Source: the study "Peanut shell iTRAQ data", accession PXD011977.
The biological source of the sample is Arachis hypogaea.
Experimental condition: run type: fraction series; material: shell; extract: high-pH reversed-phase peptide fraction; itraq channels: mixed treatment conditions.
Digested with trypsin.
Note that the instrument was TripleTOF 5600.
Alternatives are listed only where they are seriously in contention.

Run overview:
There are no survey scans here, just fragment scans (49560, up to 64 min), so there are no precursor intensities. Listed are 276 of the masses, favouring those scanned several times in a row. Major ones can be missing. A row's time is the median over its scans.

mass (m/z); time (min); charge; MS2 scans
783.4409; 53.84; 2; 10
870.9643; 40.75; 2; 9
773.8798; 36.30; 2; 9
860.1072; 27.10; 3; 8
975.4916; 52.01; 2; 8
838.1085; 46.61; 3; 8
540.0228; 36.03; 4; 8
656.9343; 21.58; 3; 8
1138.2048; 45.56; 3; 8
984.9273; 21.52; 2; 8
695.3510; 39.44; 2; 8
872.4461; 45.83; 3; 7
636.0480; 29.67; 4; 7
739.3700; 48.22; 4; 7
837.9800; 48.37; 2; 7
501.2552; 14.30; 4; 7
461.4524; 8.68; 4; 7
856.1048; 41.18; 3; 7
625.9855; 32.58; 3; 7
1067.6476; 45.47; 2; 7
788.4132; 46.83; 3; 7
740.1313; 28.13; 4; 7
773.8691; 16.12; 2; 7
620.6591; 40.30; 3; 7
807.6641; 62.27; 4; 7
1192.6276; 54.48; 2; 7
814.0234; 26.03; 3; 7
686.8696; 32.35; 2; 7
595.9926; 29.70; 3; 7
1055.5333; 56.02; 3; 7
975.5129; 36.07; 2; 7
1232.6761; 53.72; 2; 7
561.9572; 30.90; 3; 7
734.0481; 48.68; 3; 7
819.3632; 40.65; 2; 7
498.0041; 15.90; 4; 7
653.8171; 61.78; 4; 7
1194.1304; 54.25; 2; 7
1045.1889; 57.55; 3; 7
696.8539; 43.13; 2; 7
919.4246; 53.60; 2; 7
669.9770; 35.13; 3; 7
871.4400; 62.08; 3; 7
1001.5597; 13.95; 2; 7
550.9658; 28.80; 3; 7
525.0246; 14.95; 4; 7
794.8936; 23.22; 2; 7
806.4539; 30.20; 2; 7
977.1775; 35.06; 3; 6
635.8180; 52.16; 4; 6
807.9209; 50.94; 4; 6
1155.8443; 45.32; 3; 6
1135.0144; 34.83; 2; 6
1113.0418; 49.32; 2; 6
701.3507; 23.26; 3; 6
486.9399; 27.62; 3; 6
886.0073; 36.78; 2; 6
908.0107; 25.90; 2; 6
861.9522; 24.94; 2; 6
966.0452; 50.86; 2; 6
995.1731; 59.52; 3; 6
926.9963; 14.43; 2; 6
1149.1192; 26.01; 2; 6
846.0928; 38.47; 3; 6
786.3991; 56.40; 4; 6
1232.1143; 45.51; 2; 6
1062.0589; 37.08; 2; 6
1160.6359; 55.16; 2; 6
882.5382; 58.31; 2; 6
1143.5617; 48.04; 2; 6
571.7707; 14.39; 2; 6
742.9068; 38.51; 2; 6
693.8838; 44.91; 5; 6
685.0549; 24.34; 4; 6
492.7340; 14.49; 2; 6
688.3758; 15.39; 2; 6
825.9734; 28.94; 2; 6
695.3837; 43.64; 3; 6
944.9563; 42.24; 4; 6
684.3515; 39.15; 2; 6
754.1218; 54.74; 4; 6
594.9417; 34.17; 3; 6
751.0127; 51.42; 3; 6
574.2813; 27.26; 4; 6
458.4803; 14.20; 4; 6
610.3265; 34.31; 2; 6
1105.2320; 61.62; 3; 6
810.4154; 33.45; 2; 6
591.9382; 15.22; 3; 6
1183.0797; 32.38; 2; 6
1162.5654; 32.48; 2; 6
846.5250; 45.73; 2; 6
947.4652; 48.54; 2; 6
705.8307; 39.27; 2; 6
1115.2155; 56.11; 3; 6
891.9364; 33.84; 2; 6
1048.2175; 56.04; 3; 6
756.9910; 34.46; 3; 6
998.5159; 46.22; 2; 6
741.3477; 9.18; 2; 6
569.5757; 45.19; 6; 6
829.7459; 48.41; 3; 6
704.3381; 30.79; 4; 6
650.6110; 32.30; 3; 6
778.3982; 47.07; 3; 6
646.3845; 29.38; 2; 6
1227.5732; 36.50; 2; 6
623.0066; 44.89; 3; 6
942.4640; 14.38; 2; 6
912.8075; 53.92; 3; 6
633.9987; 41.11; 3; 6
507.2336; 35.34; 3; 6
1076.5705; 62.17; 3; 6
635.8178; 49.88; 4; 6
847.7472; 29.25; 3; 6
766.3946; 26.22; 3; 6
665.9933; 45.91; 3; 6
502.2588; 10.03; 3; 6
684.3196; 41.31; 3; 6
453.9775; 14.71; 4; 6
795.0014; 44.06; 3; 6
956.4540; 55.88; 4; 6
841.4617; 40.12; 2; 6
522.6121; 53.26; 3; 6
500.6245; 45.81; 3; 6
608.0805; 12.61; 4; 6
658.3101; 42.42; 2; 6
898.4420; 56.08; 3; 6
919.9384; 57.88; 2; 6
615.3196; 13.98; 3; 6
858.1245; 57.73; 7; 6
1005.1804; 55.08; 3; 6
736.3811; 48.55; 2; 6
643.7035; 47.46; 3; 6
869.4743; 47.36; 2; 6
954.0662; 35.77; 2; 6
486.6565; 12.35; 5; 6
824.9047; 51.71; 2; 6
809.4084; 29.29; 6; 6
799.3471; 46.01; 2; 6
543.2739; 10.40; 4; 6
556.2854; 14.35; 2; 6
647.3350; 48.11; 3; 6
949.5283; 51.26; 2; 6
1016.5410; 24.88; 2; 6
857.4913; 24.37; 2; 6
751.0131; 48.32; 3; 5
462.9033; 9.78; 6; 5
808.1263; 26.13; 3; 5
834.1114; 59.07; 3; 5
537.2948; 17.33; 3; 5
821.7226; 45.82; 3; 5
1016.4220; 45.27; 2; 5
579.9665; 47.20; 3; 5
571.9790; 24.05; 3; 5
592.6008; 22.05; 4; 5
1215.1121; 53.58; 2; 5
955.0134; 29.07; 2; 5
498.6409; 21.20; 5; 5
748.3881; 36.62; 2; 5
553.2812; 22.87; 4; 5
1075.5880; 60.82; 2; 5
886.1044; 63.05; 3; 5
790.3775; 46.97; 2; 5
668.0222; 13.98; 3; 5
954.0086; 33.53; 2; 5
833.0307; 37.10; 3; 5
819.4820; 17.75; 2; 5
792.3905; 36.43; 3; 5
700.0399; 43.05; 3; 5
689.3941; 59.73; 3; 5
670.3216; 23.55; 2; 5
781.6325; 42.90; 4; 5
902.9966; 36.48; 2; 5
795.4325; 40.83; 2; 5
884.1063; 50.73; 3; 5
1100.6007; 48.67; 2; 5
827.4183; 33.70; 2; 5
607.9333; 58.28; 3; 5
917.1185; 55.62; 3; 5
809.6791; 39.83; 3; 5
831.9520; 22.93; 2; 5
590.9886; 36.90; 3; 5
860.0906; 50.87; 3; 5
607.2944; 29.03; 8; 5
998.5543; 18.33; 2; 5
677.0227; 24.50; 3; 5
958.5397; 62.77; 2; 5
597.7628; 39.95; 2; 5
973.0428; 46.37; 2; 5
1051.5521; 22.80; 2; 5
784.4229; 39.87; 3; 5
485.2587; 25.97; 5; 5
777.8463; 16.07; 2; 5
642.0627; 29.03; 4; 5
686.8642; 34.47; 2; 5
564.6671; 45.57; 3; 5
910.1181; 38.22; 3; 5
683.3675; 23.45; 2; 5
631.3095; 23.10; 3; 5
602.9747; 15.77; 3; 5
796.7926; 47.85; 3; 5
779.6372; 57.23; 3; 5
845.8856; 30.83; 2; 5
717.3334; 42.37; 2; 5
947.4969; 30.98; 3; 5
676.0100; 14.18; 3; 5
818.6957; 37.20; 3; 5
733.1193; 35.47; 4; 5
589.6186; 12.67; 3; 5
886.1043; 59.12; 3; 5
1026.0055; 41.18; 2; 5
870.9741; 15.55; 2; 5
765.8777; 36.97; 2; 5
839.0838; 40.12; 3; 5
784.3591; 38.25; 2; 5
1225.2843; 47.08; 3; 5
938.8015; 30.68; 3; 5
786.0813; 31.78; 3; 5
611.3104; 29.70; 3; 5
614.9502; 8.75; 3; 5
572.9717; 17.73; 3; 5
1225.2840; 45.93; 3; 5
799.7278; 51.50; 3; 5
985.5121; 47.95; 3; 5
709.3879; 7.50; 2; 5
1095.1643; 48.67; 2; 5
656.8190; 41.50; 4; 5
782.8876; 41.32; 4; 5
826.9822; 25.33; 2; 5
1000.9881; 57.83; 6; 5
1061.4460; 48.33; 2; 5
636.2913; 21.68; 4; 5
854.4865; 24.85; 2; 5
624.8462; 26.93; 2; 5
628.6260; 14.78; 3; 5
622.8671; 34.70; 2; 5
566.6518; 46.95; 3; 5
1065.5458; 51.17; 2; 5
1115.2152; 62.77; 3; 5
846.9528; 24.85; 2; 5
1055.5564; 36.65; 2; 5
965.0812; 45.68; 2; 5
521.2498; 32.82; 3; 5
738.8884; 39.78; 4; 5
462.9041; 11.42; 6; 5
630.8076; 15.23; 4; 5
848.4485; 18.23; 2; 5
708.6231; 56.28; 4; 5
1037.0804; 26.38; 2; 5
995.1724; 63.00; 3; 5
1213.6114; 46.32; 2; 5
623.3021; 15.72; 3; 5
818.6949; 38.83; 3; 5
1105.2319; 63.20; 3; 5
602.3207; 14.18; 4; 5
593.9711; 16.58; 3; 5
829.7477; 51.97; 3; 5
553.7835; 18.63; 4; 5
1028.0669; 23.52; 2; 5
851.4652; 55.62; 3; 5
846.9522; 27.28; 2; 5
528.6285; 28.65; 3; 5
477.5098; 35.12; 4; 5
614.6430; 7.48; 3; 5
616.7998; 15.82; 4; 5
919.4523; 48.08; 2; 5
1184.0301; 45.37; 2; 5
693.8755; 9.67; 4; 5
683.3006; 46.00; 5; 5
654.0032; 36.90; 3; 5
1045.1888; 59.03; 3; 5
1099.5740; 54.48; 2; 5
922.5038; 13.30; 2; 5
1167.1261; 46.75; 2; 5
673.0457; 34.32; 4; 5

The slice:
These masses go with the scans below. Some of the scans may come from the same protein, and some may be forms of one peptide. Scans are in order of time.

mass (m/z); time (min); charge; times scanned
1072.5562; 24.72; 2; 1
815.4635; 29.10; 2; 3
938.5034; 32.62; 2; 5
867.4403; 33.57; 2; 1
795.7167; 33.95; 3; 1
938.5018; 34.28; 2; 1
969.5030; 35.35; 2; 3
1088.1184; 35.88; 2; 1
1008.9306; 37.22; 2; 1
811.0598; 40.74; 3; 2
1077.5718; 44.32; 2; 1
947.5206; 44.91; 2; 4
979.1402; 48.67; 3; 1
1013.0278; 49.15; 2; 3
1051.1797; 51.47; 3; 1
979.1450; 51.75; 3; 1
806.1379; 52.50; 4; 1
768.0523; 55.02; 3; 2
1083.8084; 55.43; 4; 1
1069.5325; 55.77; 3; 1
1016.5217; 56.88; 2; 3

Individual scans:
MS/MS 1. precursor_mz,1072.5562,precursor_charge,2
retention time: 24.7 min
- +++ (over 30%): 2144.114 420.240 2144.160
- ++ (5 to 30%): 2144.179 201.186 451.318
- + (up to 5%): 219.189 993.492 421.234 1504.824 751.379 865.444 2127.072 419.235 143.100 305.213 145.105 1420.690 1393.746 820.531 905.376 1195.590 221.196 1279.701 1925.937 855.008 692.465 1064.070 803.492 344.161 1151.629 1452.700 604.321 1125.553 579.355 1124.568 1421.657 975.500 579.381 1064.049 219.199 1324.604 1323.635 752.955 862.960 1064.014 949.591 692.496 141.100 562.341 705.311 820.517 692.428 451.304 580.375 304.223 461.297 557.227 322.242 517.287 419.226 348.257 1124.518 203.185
Peak assignments: whole tag (305.21), b1 (420.24), y1 (451.32), b2 (517.29), y2-17 (562.34), y2 (579.38), y2 iso1 (580.38), b3 (604.32), y3 (692.47), int(PSFNQM) (705.31), b4 (751.38), y4-17 (803.49), y4 (820.52), y12^2 (862.96), b5 (865.44), y5 (949.59), b6-18 (975.50), b6 (993.49), parent-17^2 (1064.05), b7 (1124.52), y7 (1151.63), b8 (1195.59), y8 (1279.70), b9 (1324.60), y9 (1393.75), b10 (1452.70), parent (2144.11)
Top hit: (+304.21)-DPSFNQMAEQLQK(+304.21)
Assignment confidence: high
Close rivals: none in contention
From: Ankyrin repeat domain-containing protein 2B (Ahy_A05g021723, A0A445CY91)

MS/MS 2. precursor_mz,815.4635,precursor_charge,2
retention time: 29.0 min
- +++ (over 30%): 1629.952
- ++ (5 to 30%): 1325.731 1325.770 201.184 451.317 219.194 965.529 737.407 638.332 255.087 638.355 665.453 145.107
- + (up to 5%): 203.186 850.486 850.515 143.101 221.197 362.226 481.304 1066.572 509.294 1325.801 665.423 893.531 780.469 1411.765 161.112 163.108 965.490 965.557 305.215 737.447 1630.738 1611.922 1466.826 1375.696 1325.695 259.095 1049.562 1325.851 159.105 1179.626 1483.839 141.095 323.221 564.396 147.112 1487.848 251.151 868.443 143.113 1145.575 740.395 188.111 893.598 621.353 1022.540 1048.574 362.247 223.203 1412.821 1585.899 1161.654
Peak assignments: whole tag (305.22), b1 (362.23), y1 (451.32), a2 (481.30), b2 (509.29), y2 (564.40), b3 (638.36), y3 (665.45), b4 (737.41), y4 (780.47), b5 (850.49), y5 (893.53), b6 (965.53), b7-18 (1048.57), b7 (1066.57), b8-18 (1161.65), b8 (1179.63), parent (1629.95)
Top hit: (+304.21)-GFEVIDTIK(+304.21)
Assignment confidence: high
Close rivals: none in contention
From: Cationic peroxidase 1 (PNC1, P22195)

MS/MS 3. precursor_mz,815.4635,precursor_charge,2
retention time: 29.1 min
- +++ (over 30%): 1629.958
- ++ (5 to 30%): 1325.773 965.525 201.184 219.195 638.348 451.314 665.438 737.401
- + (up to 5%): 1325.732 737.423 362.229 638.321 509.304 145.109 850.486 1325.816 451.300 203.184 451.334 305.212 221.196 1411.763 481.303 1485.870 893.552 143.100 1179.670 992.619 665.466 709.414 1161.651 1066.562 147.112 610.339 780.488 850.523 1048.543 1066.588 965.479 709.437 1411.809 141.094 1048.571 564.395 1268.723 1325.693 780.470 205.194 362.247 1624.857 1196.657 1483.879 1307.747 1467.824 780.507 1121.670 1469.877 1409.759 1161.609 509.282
The same precursor as scan 2 and at about the same time. The peaks in common include scan 2's b4, b5, b6, b7, y1, y2, y3 and y4.
Peak assignments: whole tag (305.21), b1 (362.23), y1 (451.31), a2 (481.30), b2 (509.30), y2 (564.40), a3 (610.34), b3 (638.35), y3 (665.44), a4 (709.41), b4 (737.42), y4 (780.47), b5 (850.49), y5 (893.55), b6 (965.53), y6 (992.62), b7-18 (1048.57), b7 (1066.56), y7 (1121.67), b8-18 (1161.65), b8 (1179.67), y8 (1268.72), parent (1629.96)
Top hit: (+304.21)-GFEVIDTIK(+304.21)
Assignment confidence: high
Close rivals: none in contention
From: Cationic peroxidase 1 (PNC1, P22195)

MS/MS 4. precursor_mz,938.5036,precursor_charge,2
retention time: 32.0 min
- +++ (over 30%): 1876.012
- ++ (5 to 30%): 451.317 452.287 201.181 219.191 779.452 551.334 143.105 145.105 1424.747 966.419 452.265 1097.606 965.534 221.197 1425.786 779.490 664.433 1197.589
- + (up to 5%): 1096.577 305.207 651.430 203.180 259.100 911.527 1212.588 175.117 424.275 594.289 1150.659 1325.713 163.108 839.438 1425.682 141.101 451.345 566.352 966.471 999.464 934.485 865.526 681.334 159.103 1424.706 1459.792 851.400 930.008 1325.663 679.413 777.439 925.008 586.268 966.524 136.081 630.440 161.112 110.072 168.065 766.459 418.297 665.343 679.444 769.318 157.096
Peak assignments: a1 (424.28), y1 (451.32), b1 (452.29), b2 (551.33), y2 (566.35), b3 (664.43), y3 (679.44), b4 (779.45), y5 (911.53), parent-17^2 (930.01), b6 (965.53), b6 iso1 (966.52), b7 (1096.58), y7 (1097.61), b8 (1197.59), y8 (1212.59), y9 (1325.71), y10 (1424.75), b10 (1425.68)
Top hit: (+304.21)-FVLDGEMTIDK(+304.21)
Assignment confidence: high
Close rivals: none in contention
From: Protein disulfide-isomerase (Ahy_A08g039303, A0A445BVW9)

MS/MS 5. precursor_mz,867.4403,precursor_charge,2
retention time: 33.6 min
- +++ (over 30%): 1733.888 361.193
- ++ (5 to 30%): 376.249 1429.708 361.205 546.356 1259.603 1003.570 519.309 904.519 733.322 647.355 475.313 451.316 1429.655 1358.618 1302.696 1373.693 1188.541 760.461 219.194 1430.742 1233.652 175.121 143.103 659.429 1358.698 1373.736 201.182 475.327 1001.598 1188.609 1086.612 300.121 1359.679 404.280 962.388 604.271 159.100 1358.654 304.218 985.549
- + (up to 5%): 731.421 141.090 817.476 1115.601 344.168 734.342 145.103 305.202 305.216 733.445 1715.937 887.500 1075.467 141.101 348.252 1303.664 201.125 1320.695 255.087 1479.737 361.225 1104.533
Peak assignments: y1 (175.12), whole tag (305.22), y2-17 (344.17), a1 (348.25), y2 (361.19), b1 (376.25), b2 (475.31), b3 (546.36), y4 (604.27), b4 (659.43), y5 (733.32), y7 (962.39), b7 (1001.60), y8 (1075.47), y9 (1188.54), y10 (1259.60), y11 (1358.65), y11 iso1 (1359.68), b10 (1373.74), parent (1733.89)
Top hit: (+304.21)-AVALLNDEQDWR
Assignment confidence: high
Close rivals: none in contention
From: La-related protein 6A (Ahy_A10g051338, A0A445BCG4)

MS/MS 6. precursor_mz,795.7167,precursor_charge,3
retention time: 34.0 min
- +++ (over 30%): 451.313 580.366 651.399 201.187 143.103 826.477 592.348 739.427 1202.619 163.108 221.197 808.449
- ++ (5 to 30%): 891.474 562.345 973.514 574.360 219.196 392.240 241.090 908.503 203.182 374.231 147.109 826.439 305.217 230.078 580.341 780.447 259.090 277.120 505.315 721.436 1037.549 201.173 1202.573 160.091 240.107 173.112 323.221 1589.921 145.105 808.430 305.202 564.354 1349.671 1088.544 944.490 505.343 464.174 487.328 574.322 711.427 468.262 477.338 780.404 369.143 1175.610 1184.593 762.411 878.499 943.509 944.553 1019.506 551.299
Peak assignments: no assignments
Top hit: not identified

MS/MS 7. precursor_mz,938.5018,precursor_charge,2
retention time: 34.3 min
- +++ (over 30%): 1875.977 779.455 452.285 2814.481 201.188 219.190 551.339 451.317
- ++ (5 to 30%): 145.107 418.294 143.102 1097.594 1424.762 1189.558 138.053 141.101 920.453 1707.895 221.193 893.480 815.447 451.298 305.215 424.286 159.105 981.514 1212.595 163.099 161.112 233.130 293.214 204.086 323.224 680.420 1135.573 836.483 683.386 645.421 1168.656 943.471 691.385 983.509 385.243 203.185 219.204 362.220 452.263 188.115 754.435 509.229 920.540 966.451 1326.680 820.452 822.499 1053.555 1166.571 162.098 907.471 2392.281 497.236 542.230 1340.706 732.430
The same precursor as scan 4, but 2 min later. Recurring here: scan 4's b1, b2, b4, y1, y7, y8 and y10.
Peak assignments: whole tag (305.22), a1 (424.29), y1 (451.32), b1 (452.29), b2 (551.34), b4 (779.46), b5 (836.48), y5-18 (893.48), y7 (1097.59), y8 (1212.60), y10 (1424.76)
Top hit: (+304.21)-FVLDGEMTIDK(+304.21)
Assignment confidence: high
Close rivals: none in contention
From: Protein disulfide-isomerase (Ahy_A08g039303, A0A445BVW9)

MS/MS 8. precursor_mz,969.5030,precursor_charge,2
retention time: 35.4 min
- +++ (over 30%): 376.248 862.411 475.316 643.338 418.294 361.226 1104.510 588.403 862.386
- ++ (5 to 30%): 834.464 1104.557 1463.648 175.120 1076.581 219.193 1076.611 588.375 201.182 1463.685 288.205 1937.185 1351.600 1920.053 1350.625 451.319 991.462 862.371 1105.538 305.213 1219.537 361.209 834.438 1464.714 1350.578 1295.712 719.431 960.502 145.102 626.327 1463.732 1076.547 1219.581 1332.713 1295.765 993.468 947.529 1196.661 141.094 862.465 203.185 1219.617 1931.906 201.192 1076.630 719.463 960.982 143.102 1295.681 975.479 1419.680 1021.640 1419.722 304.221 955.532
Peak assignments: y1 (175.12), y2 (288.21), whole tag (305.21), b1 (418.29), b3-18 (588.38), y5-17 (626.33), y5 (643.34), y8 (955.53), b8 (1196.66), b9 (1295.71), y11 (1332.71), y12 (1419.72)
Top hit: (+304.21)-LTSFETNVVPEEIR
Assignment confidence: high
Close rivals: none in contention
From: phosphoribosylformylglycinamidine synthase (Ahy_A08g040231, A0A445BYL8)

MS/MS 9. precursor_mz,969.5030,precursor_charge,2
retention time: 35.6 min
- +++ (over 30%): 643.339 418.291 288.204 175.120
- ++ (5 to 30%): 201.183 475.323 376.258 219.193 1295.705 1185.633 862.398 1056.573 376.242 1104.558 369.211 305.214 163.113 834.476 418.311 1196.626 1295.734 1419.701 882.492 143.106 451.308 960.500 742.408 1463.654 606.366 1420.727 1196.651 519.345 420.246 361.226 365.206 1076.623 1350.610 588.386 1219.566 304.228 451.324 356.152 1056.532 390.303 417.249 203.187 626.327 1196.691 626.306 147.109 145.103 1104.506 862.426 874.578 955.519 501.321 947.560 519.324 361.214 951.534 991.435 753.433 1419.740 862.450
Same precursor as scan 8 and at about the same time. The peaks in common include that scan's b1, b8, b9, y1, y2, y5, y8 and y12.
Peak assignments: y1 (175.12), y2 (288.20), whole tag (305.21), a1 (390.30), y3 (417.25), b1 (418.29), b2-18 (501.32), b2 (519.35), b3-18 (588.39), b3 (606.37), y5-17 (626.31), y5 (643.34), y6 (742.41), b4 (753.43), b5 (882.49), y8 (955.52), parent-18^2 (960.50), y9 (1056.57), y10 (1185.63), b8 (1196.65), b9 (1295.71), y12 (1419.70), y12 iso1 (1420.73)
Top hit: (+304.21)-LTSFETNVVPEEIR
Assignment confidence: high
Close rivals: none in contention
From: phosphoribosylformylglycinamidine synthase (Ahy_A08g040231, A0A445BYL8)

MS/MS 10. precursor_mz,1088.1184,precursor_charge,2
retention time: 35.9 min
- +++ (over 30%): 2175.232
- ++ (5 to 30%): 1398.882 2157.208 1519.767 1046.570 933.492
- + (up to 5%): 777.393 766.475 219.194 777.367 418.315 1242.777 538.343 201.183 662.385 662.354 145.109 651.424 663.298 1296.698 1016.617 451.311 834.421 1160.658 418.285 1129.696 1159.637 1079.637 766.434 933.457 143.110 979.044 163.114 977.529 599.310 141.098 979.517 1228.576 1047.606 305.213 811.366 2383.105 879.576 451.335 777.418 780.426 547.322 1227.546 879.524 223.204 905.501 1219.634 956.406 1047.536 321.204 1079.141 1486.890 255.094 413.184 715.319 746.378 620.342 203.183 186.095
Peak assignments: whole tag (305.21), b1 (418.29), y1 (451.31), y2 (538.34), b2 (547.32), y3 (651.42), b3 (662.35), y4 (766.48), b4 (777.39), b5 (834.42), y5 (879.52), b6 (933.49), y6 (1016.62), b7 (1046.57), parent-18^2 (1079.14), parent-17^2 (1079.64), y7 (1129.70), b8 (1159.64), b8 iso1 (1160.66), y8 (1242.78), b9 (1296.70), y10 (1398.88), parent (2175.23)
Top hit: (+304.21)-LEDDGVLLHIDLSK(+304.21)
Assignment confidence: high
Close rivals: none in contention
From: phosphoribosylformylglycinamidine synthase (Ahy_A08g040231, A0A445BYL8)

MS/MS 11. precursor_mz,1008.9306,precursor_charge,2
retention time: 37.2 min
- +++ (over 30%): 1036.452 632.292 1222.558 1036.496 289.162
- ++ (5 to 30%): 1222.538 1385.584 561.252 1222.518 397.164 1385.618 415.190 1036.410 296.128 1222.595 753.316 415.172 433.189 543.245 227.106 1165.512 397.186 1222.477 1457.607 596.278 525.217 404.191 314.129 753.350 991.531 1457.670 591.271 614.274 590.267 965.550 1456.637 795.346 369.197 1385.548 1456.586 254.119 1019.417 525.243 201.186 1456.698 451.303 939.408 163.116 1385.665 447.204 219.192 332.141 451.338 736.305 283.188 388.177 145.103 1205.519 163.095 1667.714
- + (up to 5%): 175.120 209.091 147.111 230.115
Peak assignments: y1 (175.12), b2-18 (227.11), int(TQ) (230.12), y2 (289.16), b3-18 (314.13), b3 (332.14), int(STQA) (388.18), y3 (404.19), b4-18 (415.19), b4 (433.19), int(PWY) (447.20), b5-18 (543.25), b5 (561.25), y4 (590.27), b6-18 (614.27), b6 (632.29), y5-17 (736.31), y5 (753.32), b7 (795.35), y6 (939.41), y7-17 (1019.42), y7 (1036.45), y8 (1165.51), y9-17 (1205.52), y9 (1222.52), y10 (1385.58), y11 (1456.64), y13-18 (1667.71)
Top hit: (+42.01)-TTSTQAYGEPWYWDNR
Assignment confidence: high
Close rivals: none in contention
From: Methyltransferase type 11 domain-containing protein (Ahy_B04g070431, A0A444ZH07)

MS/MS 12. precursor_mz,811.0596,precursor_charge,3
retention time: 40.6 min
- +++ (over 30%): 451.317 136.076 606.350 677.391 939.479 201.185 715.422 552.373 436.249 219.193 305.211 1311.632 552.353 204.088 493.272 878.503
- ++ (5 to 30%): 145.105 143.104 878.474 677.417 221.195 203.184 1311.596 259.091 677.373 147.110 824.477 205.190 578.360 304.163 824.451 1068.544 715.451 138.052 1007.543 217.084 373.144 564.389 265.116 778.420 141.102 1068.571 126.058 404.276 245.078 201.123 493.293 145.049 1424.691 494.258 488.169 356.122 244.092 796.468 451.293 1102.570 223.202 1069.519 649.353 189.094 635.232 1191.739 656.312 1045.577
Peak assignments: imm. Y (136.08), int(DE-28) (217.08), int(QD) (244.09), int(DE) (245.08), int(YT) (265.12), whole tag (305.21), b1 (436.25), y1 (451.32), b2 (493.27), y2 (552.37), a3 (578.36), b3 (606.35), b4 (677.39), y3 (715.42), a5 (796.47), b5 (824.48), y4 (878.50), b6 (939.48), y5 (1007.54), b7 (1068.54), y6-18 (1102.57), b9 (1311.63), b10 (1424.69)
Top hit: (+304.21)-MGLAFDEQDLEYYTK(+304.21)
Assignment confidence: high
Close rivals: none in contention
From: phosphoribosylformylglycinamidine synthase (Ahy_A08g040231, A0A445BYL8)

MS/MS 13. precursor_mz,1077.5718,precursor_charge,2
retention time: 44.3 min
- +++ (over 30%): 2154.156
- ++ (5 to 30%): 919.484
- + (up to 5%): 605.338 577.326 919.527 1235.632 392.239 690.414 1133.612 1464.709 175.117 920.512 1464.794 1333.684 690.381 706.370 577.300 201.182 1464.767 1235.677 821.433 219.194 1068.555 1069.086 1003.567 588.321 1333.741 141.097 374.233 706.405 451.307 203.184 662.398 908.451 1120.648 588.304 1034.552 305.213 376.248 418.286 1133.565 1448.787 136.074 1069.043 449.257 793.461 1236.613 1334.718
Peak assignments: imm. Y (136.07), y1 (175.12), whole tag (305.21), b1 (392.24), b2 (449.26), b3 (577.33), y5-17 (588.32), y5 (605.34), b4 (690.41), y6 (706.41), a5 (793.46), b5 (821.43), b6 (908.45), y8 (919.48), b7-18 (1003.57), y9 (1034.55), parent-18^2 (1068.56), parent-18^2 iso1 (1069.04), parent-17^2 (1069.09), b8 (1120.65), y10 (1133.61), b9 (1235.68), y12 (1333.68), b11 (1448.79), y13 (1464.77), parent (2154.16)
Top hit: (+304.21)-SGQLMSIVDNVTPGIYR
Assignment confidence: high
Close rivals: none in contention
From: Uric acid degradation bifunctional protein TTL (DS421_19g643820, A0A6B9V524)

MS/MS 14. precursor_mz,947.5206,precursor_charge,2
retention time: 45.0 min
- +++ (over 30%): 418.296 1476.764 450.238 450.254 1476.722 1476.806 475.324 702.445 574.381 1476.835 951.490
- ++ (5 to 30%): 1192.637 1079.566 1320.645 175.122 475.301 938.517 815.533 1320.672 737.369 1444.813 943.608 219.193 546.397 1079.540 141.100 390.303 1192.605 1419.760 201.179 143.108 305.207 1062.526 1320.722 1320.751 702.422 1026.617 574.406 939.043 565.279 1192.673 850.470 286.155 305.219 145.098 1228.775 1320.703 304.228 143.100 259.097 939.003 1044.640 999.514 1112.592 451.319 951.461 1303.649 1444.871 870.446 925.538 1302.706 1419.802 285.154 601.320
Peak assignments: y1 (175.12), int(GVQ) (285.15), y2-17 (286.16), whole tag (305.22), a1 (390.30), b1 (418.30), y3 (450.25), b2 (475.32), a3 (546.40), y4 (565.28), b3 (574.38), b4 (702.45), y6 (737.37), b5 (815.53), y7 (850.47), parent-18^2 (938.52), parent-18^2 iso1 (939.00), parent-17^2 (939.04), b6 (943.61), y8 (951.49), b7-18 (1026.62), b7 (1044.64), y9-17 (1062.53), y9 (1079.54), y10 (1192.64), b9 (1228.78), y11-18 (1302.71), y11-17 (1303.65), y11 (1320.70), y12 (1419.76), b11 (1444.81), y13 (1476.76)
Top hit: (+304.21)-LGVQLQTIATDFQR
Assignment confidence: high
Close rivals: none in contention
From: Proteasome subunit beta (Ahy_A05g022541, A0A445D0T6)

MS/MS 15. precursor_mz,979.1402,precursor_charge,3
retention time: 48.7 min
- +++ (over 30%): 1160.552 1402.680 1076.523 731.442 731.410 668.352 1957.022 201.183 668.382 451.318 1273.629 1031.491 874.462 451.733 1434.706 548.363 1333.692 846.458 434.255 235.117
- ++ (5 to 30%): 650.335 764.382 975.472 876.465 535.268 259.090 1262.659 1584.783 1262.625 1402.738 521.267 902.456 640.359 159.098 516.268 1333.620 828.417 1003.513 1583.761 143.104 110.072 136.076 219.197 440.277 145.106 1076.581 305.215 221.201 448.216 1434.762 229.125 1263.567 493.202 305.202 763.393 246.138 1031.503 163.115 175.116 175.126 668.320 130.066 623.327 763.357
Peak assignments: imm. H (110.07), y3^2 (159.10), y1 (175.12), y2-17 (229.13), int(PH) (235.12), int(EE) (259.09), whole tag (305.22), b1 (434.26), y4 (448.22), b5^2 (451.73), int(PHEE) (493.20), b6^2 (516.27), b2 (521.27), a3 (640.36), b3-18 (650.34), b3 (668.35), y7 (731.41), y8-18 (828.42), y8 (846.46), a5 (874.46), b5 (902.46), y9 (975.47), a6 (1003.51), b6 (1031.50), y10 (1076.52), b7 (1160.55), y11 (1262.63), b8 (1273.63), y12 (1333.69), b9 (1402.68), y13 (1434.71), b11-18 (1584.78)
Top hit: (+304.21)-ESFPHEELEVTAWTEDGLIMAAR
Assignment confidence: high
Close rivals: none in contention
From: anthranilate synthase (Ahy_B03g061937, A0A444ZST1)

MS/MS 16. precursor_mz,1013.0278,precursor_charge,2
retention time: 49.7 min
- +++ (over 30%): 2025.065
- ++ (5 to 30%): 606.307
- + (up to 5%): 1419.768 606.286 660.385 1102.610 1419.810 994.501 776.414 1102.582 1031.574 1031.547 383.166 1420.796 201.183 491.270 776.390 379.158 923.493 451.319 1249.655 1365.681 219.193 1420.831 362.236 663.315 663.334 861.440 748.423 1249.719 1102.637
Peak assignments: b1 (362.24), b2 (491.27), b3 (606.31), y6 (660.39), b4 (663.33), a5 (748.42), b5 (776.41), y8 (861.44), b6 (923.49), b7 (994.50), y10 (1031.57), y11 (1102.61), y12 (1249.66), b11 (1365.68), y14 (1419.77), parent (2025.07)
Top hit: (+304.21)-GEDGLFAGLSNPFLAGR
Assignment confidence: high
Close rivals: none in contention
From: anthranilate synthase (Ahy_B03g061937, A0A444ZST1)

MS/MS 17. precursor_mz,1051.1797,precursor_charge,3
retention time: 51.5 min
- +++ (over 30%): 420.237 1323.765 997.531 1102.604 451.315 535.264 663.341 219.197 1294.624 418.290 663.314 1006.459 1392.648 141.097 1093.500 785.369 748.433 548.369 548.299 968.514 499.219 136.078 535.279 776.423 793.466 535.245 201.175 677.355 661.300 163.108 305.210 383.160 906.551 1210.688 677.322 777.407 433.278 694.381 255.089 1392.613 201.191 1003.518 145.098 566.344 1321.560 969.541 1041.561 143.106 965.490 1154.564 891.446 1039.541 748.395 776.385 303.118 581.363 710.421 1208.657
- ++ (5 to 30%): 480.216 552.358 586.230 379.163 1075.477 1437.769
Peak assignments: imm. Y (136.08), whole tag (305.21), b1 (433.28), y1 (451.32), b2 (548.30), y2 (566.34), b3 (677.36), y3 (694.38), b4 (776.42), y4 (793.47), b5 (891.45), y5 (906.55), b6 (1006.46), b7-18 (1075.48), b7 (1093.50), y8 (1208.66), b9 (1321.56), b10 (1392.65)
Top hit: (+304.21)-QDEVDDSLDAYMSGLSSQLVQDK(+304.21)
Assignment confidence: high
Close rivals: none in contention
From: FHA domain-containing protein (Ahy_A04g017432, A0A445DB03)
Probably co-isolated: (+304.21)-DDQILNVLVTYTASSR (2+), giving b2 (535.26), b3 (663.31), y7 (785.37), y9 (997.53), b7 (1102.60)

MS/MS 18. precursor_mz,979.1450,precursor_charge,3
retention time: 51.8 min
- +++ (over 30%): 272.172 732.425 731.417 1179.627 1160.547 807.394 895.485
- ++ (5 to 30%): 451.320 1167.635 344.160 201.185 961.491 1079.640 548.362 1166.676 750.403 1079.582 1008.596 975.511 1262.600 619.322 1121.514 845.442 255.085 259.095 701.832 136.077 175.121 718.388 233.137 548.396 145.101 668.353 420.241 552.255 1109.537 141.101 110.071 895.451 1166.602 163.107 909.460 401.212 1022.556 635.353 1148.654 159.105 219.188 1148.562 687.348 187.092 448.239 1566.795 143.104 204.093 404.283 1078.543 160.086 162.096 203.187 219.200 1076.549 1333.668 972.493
The same precursor as scan 15, but 3 min later. Shared peaks include scan 15's b3, b7, y1, y7, y11 and y12.
Peak assignments: imm. H (110.07), y3^2 (159.11), y1 (175.12), y4 (448.24), b3 (668.35), b9^2 (701.83), y7 (731.42), y9 (975.51), y10 (1076.55), b7 (1160.55), y11 (1262.60), y12 (1333.67)
Top hit: (+304.21)-ESFPHEELEVTAWTEDGLIMAAR
Assignment confidence: high
Close rivals: none in contention
From: anthranilate synthase (Ahy_B03g061937, A0A444ZST1)

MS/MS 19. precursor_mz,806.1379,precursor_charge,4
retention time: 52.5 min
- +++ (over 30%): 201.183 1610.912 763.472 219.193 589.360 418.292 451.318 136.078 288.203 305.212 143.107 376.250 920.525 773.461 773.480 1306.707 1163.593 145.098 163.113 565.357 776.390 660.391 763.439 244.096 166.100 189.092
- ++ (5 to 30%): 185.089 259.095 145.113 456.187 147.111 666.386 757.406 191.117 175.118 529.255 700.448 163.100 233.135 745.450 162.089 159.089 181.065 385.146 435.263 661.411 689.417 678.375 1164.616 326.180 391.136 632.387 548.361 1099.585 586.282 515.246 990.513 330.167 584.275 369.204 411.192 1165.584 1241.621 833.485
Peak assignments: whole tag (305.21), int(LES) (330.17), b1 (418.29), y1 (451.32), y2 (565.36), b3 (589.36), b4 (660.39), y3 (666.39), y4-18 (745.45), y4 (763.47), b5 (773.48), b6 (920.53), b8-64 (1099.59), b8 (1163.59)
Top hit: (+304.21)-LGNALM(+15.99)QDPSMSAMLESFTNPTNK(+304.21)
Assignment confidence: fairly high
Close rivals: none in contention
From: Ankyrin repeat domain-containing protein 2B (Ahy_A05g021723, A0A445CY91)

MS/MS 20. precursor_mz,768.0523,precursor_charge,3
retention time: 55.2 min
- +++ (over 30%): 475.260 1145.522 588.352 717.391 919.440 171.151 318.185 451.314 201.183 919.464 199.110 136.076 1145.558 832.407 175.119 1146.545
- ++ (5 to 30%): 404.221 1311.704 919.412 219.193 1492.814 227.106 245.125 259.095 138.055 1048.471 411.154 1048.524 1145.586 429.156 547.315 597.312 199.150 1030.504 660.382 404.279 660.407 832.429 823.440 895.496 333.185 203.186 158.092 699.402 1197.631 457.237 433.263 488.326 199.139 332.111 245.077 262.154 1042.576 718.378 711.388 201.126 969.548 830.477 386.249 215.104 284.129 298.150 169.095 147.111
Peak assignments: y1-17 (158.09), a2 (171.15), y1 (175.12), b2 (199.14), y2-17 (245.13), y2 (262.15), int(LGF) (318.19), int(ESD) (332.11), y3 (333.19), y4 (404.22), int(DPES) (429.16), y5-18 (457.24), y5 (475.26), y6 (588.35), y7-18 (699.40), y7 (717.39), b8 (830.48), y8 (832.41), y9 (919.44), y10-18 (1030.50), y10 (1048.47), y11 (1145.56), y11 iso1 (1146.55)
Top hit: VVLGFLNSLVDPESDELAAASR
Assignment confidence: high
Close rivals: none in contention
From: Protein disulfide-isomerase (Ahy_A08g039303, A0A445BVW9)

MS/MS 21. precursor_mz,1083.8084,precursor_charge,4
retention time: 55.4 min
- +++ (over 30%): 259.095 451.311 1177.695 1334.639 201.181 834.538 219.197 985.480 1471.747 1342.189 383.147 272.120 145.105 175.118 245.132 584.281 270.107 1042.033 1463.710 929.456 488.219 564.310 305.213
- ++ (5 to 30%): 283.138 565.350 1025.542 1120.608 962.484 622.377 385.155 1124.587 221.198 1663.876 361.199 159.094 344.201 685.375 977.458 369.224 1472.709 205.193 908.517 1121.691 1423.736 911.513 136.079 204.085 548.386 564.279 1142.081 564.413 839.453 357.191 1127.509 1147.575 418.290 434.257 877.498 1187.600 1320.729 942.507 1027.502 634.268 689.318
Peak assignments: imm. W (159.09), whole tag (305.21), y1 (451.31), y2 (565.35), y3 (622.38), y5 (834.54), b6-18 (977.46), b13^2 (985.48), b14^2 (1042.03), y8 (1177.70), b20^2 (1334.64)
Top hit: (+304.21)-SFDNLNNWREEFLIQASPSDPENFPFVVIGNK(+304.21)
Assignment confidence: fairly high
Close rivals: none in contention
From: Ras-related protein Rab7 (Ahy_B03g068119, M1FT17)

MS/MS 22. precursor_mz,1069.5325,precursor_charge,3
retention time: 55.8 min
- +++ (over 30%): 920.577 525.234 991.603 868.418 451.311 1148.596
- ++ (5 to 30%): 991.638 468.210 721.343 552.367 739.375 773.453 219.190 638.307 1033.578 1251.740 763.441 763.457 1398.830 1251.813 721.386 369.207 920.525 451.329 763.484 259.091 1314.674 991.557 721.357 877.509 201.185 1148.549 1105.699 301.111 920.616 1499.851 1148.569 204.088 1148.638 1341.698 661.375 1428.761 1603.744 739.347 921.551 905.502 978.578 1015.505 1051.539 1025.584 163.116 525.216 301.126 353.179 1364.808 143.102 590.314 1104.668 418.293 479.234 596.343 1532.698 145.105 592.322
Compared with scan 19, this peptide measures about 14.95 Da lighter. Recurring here: that scan's b1, y1 and y4.
Peak assignments: b1 (418.29), y1 (451.31), b4 (661.38), y4 (763.46), y5 (877.51), b6 (905.50), y6 (978.58), b7 (1033.58), b8 (1148.60), b10-18 (1314.67), y9 (1341.70), b12-18 (1532.70), b13-18 (1603.74)
Top hit: (+304.21)-LGN(+0.98)ALMQDPSMSAMLESFTNPTNK(+304.21)
Assignment confidence: fairly high
Close rivals: none in contention
From: Ankyrin repeat domain-containing protein 2B (Ahy_A05g021723, A0A445CY91)

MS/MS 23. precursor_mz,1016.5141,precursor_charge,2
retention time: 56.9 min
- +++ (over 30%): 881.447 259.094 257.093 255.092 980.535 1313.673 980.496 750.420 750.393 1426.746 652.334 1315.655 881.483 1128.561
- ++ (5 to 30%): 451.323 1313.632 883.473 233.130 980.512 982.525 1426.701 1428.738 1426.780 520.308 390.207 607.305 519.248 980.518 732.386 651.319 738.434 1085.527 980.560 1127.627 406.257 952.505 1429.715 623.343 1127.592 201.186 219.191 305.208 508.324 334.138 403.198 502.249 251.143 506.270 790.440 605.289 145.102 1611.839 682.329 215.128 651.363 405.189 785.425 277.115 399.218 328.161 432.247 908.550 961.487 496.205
Peak assignments: b3 (390.21), y1 (451.32), y2 (508.32), b4 (519.25), b5 (682.33), y4 (738.43), y6 (908.55)
Top hit: (+42.01)-SIFEYNGSALVAMVGK(+304.21)
Assignment confidence: fairly high
Close rivals: none in contention
From: Proteasome subunit beta (Ahy_A05g022541, A0A445D0T6)

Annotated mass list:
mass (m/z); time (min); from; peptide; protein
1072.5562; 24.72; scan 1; (+304.21)-DPSFNQMAEQLQK(+304.21); Ankyrin repeat domain-containing protein 2B (A0A445CY91)
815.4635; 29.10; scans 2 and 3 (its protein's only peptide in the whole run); (+304.21)-GFEVIDTIK(+304.21); PNC1 (rests on one peptide)
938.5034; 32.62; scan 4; (+304.21)-FVLDGEMTIDK(+304.21); Protein disulfide-isomerase (A0A445BVW9)
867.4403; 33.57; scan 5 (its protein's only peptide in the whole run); (+304.21)-AVALLNDEQDWR; La-related protein 6A (A0A445BCG4) (rests on one peptide)
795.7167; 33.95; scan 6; unknown; -
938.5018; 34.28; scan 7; (+304.21)-FVLDGEMTIDK(+304.21); Protein disulfide-isomerase (A0A445BVW9)
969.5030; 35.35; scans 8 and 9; (+304.21)-LTSFETNVVPEEIR; phosphoribosylformylglycinamidine synthase (A0A445BYL8)
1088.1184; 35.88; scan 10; (+304.21)-LEDDGVLLHIDLSK(+304.21); phosphoribosylformylglycinamidine synthase (A0A445BYL8)
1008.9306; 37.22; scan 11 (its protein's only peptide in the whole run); (+42.01)-TTSTQAYGEPWYWDNR; Methyltransferase type 11 domain-containing protein (A0A444ZH07) (rests on one peptide)
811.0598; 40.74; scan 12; (+304.21)-MGLAFDEQDLEYYTK(+304.21); phosphoribosylformylglycinamidine synthase (A0A445BYL8)
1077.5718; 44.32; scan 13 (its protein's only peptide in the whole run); (+304.21)-SGQLMSIVDNVTPGIYR; Uric acid degradation bifunctional protein TTL (A0A6B9V524) (rests on one peptide)
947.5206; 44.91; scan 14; (+304.21)-LGVQLQTIATDFQR; Proteasome subunit beta (A0A445D0T6)
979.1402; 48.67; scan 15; (+304.21)-ESFPHEELEVTAWTEDGLIMAAR; anthranilate synthase (A0A444ZST1)
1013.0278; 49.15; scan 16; (+304.21)-GEDGLFAGLSNPFLAGR; anthranilate synthase (A0A444ZST1)
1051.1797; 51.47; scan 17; (+304.21)-QDEVDDSLDAYMSGLSSQLVQDK(+304.21); FHA domain-containing protein (A0A445DB03)
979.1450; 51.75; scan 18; (+304.21)-ESFPHEELEVTAWTEDGLIMAAR; anthranilate synthase (A0A444ZST1)
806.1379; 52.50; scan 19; (+304.21)-LGNALM(+15.99)QDPSMSAMLESFTNPTNK(+304.21); Ankyrin repeat domain-containing protein 2B (A0A445CY91)
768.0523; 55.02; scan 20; VVLGFLNSLVDPESDELAAASR; Protein disulfide-isomerase (A0A445BVW9)
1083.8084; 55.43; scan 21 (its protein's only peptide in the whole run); (+304.21)-SFDNLNNWREEFLIQASPSDPENFPFVVIGNK(+304.21); Ras-related protein Rab7 (M1FT17) (rests on one peptide)
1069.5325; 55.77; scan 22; (+304.21)-LGN(+0.98)ALMQDPSMSAMLESFTNPTNK(+304.21); Ankyrin repeat domain-containing protein 2B (A0A445CY91)
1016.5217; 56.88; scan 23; (+42.01)-SIFEYNGSALVAMVGK(+304.21); Proteasome subunit beta (A0A445D0T6)

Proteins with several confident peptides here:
- Scans 1, 19 and 22: 2 peptides of Ankyrin repeat domain-containing protein 2B (Ahy_A05g021723, A0A445CY91). These scans cover residues 73-85 and 123-146 of its 345 residues.
- Scans 4, 7 and 20: 2 peptides of Protein disulfide-isomerase (Ahy_A08g039303, A0A445BVW9). These scans cover residues 223-244 and 396-406 of its 585 residues.
- Scans 8, 9, 10 and 12: 3 peptides of phosphoribosylformylglycinamidine synthase (Ahy_A08g040231, A0A445BYL8). These scans cover residues 284-297, 316-330 and 964-977 of its 1448 residues.
- Scans 14 and 23: 2 peptides of Proteasome subunit beta (Ahy_A05g022541, A0A445D0T6). These scans cover residues 2-17 and 28-41 of its 204 residues.
- Scans 15, 16 and 18: 2 peptides of anthranilate synthase (Ahy_B03g061937, A0A444ZST1). These scans cover residues 193-209 and 218-240 of its 281 residues.